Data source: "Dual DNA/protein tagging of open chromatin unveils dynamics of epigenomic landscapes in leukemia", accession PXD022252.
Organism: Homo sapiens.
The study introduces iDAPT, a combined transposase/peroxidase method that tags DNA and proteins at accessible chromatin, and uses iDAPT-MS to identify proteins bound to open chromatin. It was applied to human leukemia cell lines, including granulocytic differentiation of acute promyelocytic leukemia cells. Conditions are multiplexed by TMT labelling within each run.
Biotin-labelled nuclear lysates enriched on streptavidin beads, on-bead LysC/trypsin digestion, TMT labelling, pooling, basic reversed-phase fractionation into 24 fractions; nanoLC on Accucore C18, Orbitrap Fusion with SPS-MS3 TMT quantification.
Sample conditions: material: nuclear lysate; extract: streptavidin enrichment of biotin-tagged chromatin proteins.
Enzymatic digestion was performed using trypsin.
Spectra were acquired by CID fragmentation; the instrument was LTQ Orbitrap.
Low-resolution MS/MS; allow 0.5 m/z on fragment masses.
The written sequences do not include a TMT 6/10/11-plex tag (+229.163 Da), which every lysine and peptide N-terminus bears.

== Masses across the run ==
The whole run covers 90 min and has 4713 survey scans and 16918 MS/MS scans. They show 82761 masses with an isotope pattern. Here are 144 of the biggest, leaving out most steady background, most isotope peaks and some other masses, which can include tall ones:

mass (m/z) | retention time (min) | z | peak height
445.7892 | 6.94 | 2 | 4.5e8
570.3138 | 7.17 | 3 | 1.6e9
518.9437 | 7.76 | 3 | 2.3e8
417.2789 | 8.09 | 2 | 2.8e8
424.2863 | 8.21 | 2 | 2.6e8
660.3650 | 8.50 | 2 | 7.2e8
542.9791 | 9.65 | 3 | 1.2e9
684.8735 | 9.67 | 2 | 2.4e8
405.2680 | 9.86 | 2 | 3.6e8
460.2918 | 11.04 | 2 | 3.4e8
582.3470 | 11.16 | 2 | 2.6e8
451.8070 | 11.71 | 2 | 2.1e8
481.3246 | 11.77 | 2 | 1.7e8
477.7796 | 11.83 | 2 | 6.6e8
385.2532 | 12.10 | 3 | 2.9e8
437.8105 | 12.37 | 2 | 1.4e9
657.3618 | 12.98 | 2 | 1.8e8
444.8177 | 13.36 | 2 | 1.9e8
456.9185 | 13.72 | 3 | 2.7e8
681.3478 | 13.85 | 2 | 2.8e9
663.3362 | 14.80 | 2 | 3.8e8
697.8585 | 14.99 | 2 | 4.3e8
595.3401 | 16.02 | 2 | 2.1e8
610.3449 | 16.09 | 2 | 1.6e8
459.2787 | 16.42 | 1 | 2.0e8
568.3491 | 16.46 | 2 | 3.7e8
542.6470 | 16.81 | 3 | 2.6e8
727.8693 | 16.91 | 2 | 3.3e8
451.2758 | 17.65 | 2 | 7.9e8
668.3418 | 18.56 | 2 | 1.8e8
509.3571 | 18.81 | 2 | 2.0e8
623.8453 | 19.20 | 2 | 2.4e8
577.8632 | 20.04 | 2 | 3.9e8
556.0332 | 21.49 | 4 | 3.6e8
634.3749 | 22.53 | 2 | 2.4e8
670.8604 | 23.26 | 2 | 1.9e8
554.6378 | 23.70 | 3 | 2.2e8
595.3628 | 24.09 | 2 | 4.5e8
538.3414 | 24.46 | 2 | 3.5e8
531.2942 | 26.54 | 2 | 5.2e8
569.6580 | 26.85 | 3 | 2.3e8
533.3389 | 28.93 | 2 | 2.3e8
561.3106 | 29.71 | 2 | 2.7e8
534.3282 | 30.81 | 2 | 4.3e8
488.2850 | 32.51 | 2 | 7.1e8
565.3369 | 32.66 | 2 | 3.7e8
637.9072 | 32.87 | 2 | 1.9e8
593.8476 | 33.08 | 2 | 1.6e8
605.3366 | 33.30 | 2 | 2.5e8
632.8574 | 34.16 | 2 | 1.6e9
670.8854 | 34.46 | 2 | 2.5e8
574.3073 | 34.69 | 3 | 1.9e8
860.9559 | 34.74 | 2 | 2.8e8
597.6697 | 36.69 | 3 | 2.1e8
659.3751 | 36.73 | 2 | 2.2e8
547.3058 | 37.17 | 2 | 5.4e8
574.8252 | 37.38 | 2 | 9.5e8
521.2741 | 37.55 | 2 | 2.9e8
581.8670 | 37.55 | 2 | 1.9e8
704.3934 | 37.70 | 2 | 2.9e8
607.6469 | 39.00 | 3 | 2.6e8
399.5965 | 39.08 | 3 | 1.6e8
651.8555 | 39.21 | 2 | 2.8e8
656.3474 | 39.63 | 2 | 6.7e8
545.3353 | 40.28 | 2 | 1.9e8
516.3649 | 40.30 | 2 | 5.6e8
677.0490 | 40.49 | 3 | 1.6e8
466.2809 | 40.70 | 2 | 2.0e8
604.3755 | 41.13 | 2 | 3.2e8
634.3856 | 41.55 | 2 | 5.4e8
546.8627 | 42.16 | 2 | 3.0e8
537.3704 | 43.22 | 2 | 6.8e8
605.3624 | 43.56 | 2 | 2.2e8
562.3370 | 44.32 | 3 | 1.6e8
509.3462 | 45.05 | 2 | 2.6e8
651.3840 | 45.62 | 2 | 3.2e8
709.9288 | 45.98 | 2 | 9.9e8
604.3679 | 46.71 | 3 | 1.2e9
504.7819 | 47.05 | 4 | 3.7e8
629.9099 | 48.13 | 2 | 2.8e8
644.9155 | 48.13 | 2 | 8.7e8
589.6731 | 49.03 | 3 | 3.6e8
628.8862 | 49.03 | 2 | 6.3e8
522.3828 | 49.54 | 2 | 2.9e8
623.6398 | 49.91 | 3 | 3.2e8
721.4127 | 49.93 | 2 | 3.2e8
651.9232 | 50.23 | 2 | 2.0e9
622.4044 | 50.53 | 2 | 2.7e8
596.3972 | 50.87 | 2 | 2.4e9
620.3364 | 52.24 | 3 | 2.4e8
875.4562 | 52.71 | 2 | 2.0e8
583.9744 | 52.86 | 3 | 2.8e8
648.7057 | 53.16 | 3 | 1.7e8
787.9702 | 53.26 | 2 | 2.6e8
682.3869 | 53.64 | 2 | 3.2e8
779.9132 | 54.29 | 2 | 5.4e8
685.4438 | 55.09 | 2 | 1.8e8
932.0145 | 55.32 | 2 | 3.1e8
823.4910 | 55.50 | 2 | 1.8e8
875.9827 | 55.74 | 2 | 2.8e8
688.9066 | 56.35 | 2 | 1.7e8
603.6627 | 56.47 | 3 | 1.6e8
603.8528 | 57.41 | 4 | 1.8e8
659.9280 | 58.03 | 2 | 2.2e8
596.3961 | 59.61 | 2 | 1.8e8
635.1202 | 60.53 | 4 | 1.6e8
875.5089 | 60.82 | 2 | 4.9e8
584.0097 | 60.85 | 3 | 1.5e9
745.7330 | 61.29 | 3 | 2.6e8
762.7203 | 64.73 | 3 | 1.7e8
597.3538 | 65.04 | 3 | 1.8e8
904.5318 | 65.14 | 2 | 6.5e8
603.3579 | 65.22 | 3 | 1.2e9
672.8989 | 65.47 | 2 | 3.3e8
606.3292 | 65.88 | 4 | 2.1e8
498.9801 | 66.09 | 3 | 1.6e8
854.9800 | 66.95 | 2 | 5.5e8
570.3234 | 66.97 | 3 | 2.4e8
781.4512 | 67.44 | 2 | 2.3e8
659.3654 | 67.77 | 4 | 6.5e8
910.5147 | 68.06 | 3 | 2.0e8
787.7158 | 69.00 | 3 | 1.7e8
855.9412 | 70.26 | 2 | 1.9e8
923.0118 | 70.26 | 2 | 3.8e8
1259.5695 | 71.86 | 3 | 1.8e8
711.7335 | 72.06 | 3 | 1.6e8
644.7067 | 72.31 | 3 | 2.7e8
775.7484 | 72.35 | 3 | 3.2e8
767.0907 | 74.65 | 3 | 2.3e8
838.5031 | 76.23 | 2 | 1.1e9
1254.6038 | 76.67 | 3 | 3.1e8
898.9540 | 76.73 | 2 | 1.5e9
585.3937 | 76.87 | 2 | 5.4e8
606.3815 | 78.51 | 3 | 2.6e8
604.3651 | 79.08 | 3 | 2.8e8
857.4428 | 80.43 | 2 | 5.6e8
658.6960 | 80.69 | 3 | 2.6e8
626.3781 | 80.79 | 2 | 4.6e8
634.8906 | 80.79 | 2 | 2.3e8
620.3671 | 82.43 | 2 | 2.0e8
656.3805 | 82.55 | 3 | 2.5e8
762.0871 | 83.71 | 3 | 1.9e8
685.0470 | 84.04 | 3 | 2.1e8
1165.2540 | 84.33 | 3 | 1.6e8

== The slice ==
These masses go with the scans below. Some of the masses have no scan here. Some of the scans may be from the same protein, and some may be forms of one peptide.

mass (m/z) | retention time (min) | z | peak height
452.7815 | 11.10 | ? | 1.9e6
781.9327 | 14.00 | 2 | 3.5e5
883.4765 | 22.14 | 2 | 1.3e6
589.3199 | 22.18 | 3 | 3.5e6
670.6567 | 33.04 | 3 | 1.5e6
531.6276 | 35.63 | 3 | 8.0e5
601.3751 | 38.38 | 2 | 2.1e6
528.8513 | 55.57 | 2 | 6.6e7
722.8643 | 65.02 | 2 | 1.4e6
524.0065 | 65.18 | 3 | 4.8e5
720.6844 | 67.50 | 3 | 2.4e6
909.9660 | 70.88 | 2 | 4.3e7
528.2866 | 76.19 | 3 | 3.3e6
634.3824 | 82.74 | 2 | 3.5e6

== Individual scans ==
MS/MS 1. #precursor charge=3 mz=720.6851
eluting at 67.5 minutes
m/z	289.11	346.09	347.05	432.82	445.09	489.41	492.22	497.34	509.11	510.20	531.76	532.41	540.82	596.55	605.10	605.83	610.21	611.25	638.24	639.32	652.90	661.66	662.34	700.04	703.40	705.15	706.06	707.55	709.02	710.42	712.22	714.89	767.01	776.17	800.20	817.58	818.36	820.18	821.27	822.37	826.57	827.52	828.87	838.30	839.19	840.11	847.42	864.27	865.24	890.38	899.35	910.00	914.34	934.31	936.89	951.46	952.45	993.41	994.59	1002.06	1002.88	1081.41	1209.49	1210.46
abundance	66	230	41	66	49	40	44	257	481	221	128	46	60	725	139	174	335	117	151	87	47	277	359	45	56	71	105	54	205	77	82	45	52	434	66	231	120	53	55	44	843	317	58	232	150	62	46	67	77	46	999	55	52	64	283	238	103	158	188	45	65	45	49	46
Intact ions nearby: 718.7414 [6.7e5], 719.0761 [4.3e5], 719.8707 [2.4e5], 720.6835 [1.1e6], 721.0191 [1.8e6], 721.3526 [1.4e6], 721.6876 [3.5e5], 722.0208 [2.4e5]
Peak labels: 289.11: y2, 346.09: y3, 509.11: y4, 610.21: y5, 838.30: y7, 951.46: y8, 638.24: b3, 864.27: b5, 993.41: b6, 497.34: b6++, 1209.49: b8, 605.10: b8++, 661.66: b9++, 776.17: b11++, 826.57: b12++, 936.89: b14++, 492.22: y4-NH3, 821.27: y7-NH3, 847.42: b5-NH3, 817.58: b12-H2O++, 510.20: y4 iso1, 611.25: y5 iso1, 839.19: y7 iso1, 952.45: y8 iso1, 1210.46: b8 iso1
ID: FFNPEESELDLTYGNR - firm

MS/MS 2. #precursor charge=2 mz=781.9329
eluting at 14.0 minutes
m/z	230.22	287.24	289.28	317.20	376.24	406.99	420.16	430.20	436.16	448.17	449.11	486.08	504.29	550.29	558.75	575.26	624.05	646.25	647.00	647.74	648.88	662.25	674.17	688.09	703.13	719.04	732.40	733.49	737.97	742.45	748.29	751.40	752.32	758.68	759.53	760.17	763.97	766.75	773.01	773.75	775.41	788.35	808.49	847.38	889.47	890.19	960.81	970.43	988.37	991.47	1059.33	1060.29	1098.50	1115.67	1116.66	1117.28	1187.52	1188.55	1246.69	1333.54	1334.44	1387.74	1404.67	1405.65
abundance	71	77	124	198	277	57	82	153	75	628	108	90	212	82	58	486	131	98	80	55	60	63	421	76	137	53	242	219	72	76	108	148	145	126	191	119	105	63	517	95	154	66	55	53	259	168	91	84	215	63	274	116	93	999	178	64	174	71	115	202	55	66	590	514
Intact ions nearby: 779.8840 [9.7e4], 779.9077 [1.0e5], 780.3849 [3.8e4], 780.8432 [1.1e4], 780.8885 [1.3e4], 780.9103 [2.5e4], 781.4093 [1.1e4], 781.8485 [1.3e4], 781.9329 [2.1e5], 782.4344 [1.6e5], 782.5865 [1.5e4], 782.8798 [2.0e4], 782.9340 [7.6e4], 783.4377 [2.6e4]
Peak labels: 376.24: y1, 504.29: y2, 575.26: y3, 775.41: y5, 1115.67: y8, 1246.69: y9, 624.05: y9++, 317.20: b1, 448.17: b2, 788.35: b5, 988.37: b7, 1059.33: b8, 1187.52: b9, 436.16: y6-H2O++, 1098.50: y8-NH3, 430.20: b2-H2O, 970.43: b7-H2O, 289.28: a1, 420.16: a2, 646.25: a4, 674.17: b4 or y4, 889.47: y6 or b6, 773.01: prec-H2O++, 449.11: b2 iso1, 1060.29: b8 iso1, 1116.66: y8 iso1, 1188.55: b9 iso1
ID: SMPENTVAQK - firm

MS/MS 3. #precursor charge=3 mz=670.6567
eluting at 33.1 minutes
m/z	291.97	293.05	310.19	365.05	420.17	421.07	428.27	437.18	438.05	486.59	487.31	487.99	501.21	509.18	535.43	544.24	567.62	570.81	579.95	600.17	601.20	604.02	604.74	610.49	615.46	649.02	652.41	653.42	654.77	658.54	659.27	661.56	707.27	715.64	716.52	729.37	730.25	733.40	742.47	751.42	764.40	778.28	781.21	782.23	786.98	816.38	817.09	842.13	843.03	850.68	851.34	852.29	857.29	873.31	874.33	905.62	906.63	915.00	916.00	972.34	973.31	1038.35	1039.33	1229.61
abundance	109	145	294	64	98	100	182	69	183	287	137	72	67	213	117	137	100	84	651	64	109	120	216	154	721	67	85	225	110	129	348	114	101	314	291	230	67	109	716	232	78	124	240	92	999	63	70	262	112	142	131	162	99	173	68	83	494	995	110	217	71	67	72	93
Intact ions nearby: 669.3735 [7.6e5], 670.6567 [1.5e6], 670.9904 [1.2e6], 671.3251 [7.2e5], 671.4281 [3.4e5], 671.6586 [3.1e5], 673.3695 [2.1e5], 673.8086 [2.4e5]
Peak labels: 310.19: y2, 438.05: y3, 509.18: y4, 781.21: y7, 852.29: y8, 1038.35: y10, 487.99: b2, 601.20: b3, 729.37: b4, 365.05: b4++, 816.38: b5, 873.31: b6, 437.18: b6++, 972.34: b7, 544.24: b8++, 1229.61: b10, 615.46: b10++, 715.64: b12++, 751.42: b13++, 786.98: b14++, 850.68: b15++, 915.00: b16++, 291.97: y2-H2O, 293.05: y2-NH3, 421.07: y3-NH3, 570.81: b9-H2O++, 742.47: b13-H2O++, 579.95: b9++ or y5, 730.25: b4 iso1, 782.23: y7 iso1, 874.33: b6 iso1, 973.31: b7 iso1
ID: EELQSGVDAANSAAQQY - firm

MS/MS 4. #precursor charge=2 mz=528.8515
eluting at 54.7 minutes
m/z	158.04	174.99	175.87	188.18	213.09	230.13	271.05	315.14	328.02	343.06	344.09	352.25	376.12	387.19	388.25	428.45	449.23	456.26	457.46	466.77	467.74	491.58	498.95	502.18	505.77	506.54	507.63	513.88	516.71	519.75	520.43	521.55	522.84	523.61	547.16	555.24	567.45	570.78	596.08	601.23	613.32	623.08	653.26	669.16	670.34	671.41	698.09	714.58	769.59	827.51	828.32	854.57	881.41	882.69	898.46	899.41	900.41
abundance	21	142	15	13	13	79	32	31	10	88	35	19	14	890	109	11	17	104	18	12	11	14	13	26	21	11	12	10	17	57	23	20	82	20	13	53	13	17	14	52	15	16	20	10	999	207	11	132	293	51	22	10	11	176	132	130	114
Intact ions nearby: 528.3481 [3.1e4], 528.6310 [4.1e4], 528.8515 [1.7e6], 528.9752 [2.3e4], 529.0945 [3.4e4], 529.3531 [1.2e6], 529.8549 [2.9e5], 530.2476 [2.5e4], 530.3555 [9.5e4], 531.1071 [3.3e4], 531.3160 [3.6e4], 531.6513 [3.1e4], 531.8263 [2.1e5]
Peak labels: 174.99: y1, 387.19: y3, 502.18: y4, 601.23: y5, 343.06: b1, 456.26: b2, 555.24: b3, 670.34: b4, 769.59: b5, 882.69: b6, 158.04: y1-NH3, 271.05: y2-NH3, 315.14: a1, 519.75: prec-H2O++, 388.25: y3 iso1, 671.41: b4 iso1
ID: LIVDVIR - firm

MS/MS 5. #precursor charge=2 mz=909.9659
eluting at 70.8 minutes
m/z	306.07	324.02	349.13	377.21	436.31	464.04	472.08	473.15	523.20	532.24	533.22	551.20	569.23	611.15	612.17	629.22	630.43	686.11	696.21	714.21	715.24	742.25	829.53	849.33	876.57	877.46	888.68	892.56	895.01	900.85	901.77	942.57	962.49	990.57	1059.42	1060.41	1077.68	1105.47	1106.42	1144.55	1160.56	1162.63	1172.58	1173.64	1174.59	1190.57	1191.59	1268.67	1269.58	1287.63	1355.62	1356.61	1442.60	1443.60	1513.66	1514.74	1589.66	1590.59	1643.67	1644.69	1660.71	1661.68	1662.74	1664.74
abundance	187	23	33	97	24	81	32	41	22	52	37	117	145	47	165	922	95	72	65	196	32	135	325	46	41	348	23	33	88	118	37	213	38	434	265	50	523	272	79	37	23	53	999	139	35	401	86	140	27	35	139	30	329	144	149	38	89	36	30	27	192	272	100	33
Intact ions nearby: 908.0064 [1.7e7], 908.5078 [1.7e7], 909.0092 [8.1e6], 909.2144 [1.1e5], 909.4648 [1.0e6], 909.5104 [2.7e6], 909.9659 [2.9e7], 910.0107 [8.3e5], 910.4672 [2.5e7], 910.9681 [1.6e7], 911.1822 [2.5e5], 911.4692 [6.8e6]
Peak labels: 306.07: y2, 532.24: y4, 629.22: y5, 742.25: y6, 829.53: y7, 942.57: y8, 1105.47: y9, 1268.67: y10, 1355.62: y11, 1442.60: y12, 377.21: b1, 464.04: b2, 551.20: b3, 714.21: b4, 877.46: b5, 990.57: b6, 1077.68: b7, 1190.57: b8, 1287.63: b9, 1513.66: b11, 611.15: y5-H2O, 612.17: y5-NH3, 696.21: b4-H2O, 1059.42: b7-H2O, 1172.58: b8-H2O, 349.13: a1, 436.31: a2, 523.20: a3, 849.33: a5, 962.49: a6, 1162.63: a8, 900.85: prec-H2O++, 715.24: b4 iso1, 1060.41: b7-H2O iso1, 1106.42: y9 iso1, 1173.64: b8-H2O iso1, 1191.59: b8 iso1, 1356.61: y11 iso1, 1443.60: y12 iso1, 1514.74: b11 iso1
ID: FSSYYLSLPPEMR - firm

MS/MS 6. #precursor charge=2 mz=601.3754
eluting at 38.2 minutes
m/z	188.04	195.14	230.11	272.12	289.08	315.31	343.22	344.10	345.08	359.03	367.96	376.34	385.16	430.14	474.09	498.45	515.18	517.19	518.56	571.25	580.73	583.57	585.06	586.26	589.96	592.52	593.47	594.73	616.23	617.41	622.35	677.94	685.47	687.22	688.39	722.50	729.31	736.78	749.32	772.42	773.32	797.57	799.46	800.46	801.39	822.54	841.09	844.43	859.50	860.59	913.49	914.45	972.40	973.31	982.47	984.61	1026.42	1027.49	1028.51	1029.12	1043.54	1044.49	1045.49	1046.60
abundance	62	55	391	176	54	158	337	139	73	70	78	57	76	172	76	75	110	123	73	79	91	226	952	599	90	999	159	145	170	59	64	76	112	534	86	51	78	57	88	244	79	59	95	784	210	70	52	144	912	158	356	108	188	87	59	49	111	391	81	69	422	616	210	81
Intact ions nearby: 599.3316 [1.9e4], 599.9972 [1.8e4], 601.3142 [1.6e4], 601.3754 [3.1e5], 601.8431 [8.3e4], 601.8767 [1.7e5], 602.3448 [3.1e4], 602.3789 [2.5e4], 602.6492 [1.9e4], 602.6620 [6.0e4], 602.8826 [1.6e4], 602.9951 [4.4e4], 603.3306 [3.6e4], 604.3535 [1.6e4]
Peak labels: 289.08: y2, 515.18: y4, 586.26: y5, 685.47: y6, 772.42: y7, 859.50: y8, 517.19: b3, 616.23: b4, 687.22: b5, 800.46: b6, 913.49: b7, 1027.49: b8, 272.12: y2-NH3, 385.16: y3-NH3, 315.31: a1, 343.22: b1 or y6++, 430.14: b2 or y8++, 592.52: prec-H2O++, 617.41: b4 iso1, 688.39: b5 iso1, 773.32: y7 iso1, 801.39: b6 iso1, 860.59: y8 iso1, 914.45: b7 iso1, 1028.51: b8 iso1
ID: LSSVALINR - firm

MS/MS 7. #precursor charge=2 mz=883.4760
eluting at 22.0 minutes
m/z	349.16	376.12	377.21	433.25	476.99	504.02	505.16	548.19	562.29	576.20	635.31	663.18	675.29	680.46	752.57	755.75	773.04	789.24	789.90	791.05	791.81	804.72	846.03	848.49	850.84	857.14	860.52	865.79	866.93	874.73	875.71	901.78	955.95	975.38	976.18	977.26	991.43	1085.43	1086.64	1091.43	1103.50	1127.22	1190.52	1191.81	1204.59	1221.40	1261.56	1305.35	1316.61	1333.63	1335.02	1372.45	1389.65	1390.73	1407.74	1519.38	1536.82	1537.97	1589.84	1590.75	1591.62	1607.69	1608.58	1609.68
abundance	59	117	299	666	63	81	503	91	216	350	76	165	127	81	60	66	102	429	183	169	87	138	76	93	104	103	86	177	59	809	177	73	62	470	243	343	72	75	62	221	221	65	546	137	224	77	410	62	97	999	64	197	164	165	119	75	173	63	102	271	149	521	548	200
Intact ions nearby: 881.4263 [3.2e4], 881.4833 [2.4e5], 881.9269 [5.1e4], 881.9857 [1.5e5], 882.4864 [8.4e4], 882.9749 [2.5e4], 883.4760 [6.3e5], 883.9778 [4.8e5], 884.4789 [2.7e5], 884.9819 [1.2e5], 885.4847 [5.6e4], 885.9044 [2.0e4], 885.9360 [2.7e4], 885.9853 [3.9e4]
Peak labels: 376.12: y1, 433.25: y2, 562.29: y3, 675.29: y4, 789.24: y5, 975.38: y7, 1103.50: y8, 1190.52: y9, 1261.56: y10, 1389.65: y11, 377.21: b1, 505.16: b2, 576.20: b3, 663.18: b4, 848.49: b6, 977.26: b7, 1091.43: b8, 1204.59: b9, 1333.63: b10, 1390.73: b11, 1085.43: y8-H2O, 1316.61: b10-NH3, 349.16: a1, 548.19: a3, 635.31: a4, 874.73: prec-H2O++, 976.18: y7 iso1
ID: FQASQGENLEGK - firm

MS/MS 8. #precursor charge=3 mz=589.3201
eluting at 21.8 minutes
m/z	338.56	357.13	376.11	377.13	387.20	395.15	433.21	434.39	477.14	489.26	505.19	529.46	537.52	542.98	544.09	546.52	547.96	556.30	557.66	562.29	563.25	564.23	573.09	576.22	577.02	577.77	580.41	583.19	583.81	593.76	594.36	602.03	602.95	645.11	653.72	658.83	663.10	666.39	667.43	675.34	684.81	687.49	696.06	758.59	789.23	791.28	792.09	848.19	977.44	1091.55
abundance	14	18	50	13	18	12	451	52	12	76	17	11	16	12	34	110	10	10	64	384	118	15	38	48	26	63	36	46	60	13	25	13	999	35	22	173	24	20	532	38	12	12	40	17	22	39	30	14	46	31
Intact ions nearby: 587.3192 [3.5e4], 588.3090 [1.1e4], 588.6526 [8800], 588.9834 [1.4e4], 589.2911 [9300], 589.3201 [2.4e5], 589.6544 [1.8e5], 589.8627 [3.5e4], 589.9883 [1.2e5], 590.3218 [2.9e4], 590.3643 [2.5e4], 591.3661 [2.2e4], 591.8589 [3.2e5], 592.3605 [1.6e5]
Same neutral mass as scan 7, at another charge and at about the same time. Shared peaks include scan 7's b3, b7, b8, y1, y2, y3 and y4.
Peak labels: 376.11: y1, 433.21: y2, 562.29: y3, 675.34: y4, 576.22: b3, 791.28: b5, 977.44: b7, 489.26: b7++, 1091.55: b8, 546.52: b8++, 602.95: b9++, 667.43: b10++, 434.39: y2 iso1, 563.25: y3 iso1
ID: FQASQGENLEGK - firm

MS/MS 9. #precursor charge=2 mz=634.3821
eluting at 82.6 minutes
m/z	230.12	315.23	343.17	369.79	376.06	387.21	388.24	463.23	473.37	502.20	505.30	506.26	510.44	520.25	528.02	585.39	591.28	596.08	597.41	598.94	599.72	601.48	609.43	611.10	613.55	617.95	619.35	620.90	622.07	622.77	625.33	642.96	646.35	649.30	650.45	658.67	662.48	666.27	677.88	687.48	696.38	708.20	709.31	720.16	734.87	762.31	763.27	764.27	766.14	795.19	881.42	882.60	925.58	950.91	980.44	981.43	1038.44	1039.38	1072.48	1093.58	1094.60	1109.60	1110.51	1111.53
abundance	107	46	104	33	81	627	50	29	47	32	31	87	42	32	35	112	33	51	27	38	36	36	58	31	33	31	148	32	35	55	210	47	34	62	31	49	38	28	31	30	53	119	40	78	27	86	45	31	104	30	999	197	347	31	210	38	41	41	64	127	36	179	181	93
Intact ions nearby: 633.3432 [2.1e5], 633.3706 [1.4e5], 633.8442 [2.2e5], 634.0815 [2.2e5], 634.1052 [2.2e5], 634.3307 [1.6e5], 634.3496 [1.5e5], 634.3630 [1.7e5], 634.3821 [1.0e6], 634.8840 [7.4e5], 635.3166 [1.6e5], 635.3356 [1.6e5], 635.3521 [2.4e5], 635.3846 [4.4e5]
Peak labels: 387.21: y3, 502.20: y4, 649.30: y5, 762.31: y6, 925.58: y7, 463.23: y7++, 343.17: b1, 506.26: b2, 619.35: b3, 881.42: b5, 980.44: b6, 1093.58: b7, 601.48: b3-H2O, 315.23: a1, 591.28: a3, 625.33: prec-H2O++, 388.24: y3 iso1, 650.45: y5 iso1, 763.27: y6 iso1, 882.60: b5 iso1, 981.43: b6 iso1, 1094.60: b7 iso1
ID: LYLFDVLR - firm

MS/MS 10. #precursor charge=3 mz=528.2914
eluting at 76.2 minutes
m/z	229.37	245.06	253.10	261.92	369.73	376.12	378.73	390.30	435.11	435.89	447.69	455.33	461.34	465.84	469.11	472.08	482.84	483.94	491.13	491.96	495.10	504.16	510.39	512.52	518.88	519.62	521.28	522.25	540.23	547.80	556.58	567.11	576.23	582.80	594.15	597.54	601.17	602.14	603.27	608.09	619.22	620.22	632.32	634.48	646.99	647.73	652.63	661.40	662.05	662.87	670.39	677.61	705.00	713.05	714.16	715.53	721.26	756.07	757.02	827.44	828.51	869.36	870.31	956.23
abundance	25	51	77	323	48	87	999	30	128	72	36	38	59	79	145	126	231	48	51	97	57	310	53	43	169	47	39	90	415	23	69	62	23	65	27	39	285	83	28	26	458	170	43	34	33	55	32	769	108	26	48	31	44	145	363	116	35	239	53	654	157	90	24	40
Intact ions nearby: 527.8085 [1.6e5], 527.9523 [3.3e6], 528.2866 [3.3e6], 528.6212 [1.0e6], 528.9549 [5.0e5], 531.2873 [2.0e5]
Peak labels: 261.92: y2, 504.16: y4, 619.22: y5, 756.07: y6, 378.73: y6++, 869.36: y7, 435.11: y7++, 491.96: y8++, 472.08: b2, 601.17: b3, 714.16: b4, 827.44: b5, 540.23: b7++, 661.40: b9++, 482.84: b6++ or y8-H2O++, 522.25: prec-H2O+++, 602.14: b3 iso1, 620.22: y5 iso1, 757.02: y6 iso1, 828.51: b5 iso1, 870.31: y7 iso1
ID: LEEILHDLESR - firm

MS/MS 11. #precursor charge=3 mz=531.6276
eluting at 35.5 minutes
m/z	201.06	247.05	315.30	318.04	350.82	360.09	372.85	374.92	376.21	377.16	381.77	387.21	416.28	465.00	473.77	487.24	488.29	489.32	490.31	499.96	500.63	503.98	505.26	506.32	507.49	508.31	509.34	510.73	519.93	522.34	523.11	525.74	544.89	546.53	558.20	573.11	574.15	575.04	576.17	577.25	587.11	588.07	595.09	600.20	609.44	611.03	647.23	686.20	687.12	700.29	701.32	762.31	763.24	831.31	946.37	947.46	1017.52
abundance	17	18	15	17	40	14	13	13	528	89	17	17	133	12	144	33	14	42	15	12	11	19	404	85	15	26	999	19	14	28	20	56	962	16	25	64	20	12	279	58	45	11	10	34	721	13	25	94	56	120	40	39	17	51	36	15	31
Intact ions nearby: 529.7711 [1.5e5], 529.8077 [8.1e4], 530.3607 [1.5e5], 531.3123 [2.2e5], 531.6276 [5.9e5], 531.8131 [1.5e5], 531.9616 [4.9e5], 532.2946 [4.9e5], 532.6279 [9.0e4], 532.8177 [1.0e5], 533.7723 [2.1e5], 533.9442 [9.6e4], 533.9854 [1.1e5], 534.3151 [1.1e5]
Peak labels: 376.21: y1, 505.26: y2, 576.17: y3, 647.23: y4, 762.31: y5, 587.11: b5, 700.29: b6, 350.82: b6++, 831.31: b7, 416.28: b7++, 946.37: b8, 473.77: b8++, 1017.52: b9, 509.34: b9++, 544.89: b10++, 609.44: b11++, 487.24: y2-H2O, 558.20: y3-H2O, 600.20: b11-H2O++, 525.74: prec-H2O+++, 377.16: y1 iso1, 488.29: y2-H2O iso1, 506.32: y2 iso1, 577.25: y3 iso1, 588.07: b5 iso1, 701.32: b6 iso1, 763.24: y5 iso1, 947.46: b8 iso1
ID: GGATALMDAAEK - firm

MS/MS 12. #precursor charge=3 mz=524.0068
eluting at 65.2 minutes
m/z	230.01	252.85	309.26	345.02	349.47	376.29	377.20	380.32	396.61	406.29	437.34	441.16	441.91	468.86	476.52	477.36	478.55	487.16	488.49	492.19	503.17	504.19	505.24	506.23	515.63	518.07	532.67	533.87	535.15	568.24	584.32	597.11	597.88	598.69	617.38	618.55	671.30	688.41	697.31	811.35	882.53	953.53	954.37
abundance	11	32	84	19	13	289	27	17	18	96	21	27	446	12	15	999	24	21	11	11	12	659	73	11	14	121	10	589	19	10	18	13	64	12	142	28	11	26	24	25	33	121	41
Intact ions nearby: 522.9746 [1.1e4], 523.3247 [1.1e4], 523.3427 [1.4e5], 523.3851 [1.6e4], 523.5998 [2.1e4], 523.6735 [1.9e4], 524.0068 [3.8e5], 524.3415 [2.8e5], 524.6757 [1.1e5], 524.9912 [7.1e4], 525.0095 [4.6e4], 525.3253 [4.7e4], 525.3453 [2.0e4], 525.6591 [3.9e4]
Peak labels: 376.29: y1, 504.19: y2, 252.85: y2++, 617.38: y3, 309.26: y3++, 688.41: y4, 437.34: y6++, 697.31: b5, 811.35: b6, 406.29: b6++, 882.53: b7, 441.91: b7++, 953.53: b8, 477.36: b8++, 533.87: b9++, 597.88: b10++, 487.16: y2-NH3, 518.07: prec-H2O+++, 377.20: y1 iso1, 505.24: y2 iso1, 618.55: y3 iso1, 954.37: b8 iso1
ID: AVALINAAIQK - firm

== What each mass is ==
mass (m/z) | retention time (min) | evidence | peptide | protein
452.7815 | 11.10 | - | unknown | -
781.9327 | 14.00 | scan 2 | SMPENTVAQK | MYH10
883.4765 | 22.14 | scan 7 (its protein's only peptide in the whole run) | FQASQGENLEGK | POGZ (rests on one peptide)
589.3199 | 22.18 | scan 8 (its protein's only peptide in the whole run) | FQASQGENLEGK | POGZ (rests on one peptide)
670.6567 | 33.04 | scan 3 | EELQSGVDAANSAAQQY | IQGAP1
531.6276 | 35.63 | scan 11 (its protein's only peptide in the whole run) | GGATALMDAAEK | RNASEL (rests on one peptide)
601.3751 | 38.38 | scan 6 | LSSVALINR | IQGAP1
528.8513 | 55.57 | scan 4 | LIVDVIR | IQGAP1
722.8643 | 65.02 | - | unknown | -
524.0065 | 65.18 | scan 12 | AVALINAAIQK | IQGAP1
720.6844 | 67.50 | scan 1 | FFNPEESELDLTYGNR | G6PD
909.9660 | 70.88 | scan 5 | FSSYYLSLPPEMR | ASNS
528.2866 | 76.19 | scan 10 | LEEILHDLESR | MYH10
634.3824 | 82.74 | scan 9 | LYLFDVLR | ASNS

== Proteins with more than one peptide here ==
- Scans 2 and 10: 2 peptides of Myosin-10 (MYH10, P35580). These scans cover residues 371-380 and 920-930 of its 1976 residues.
- Scans 3, 4, 6 and 12: 4 peptides of Ras GTPase-activating-like protein IQGAP1 (IQGAP1, P46940). These scans cover residues 369-385, 391-401, 457-465 and 1391-1397 of its 1657 residues.
- Scans 5 and 9: 2 peptides of Asparagine synthetase [glutamine-hydrolyzing] (ASNS, P08243). These scans cover residues 397-404 and 425-437 of its 561 residues.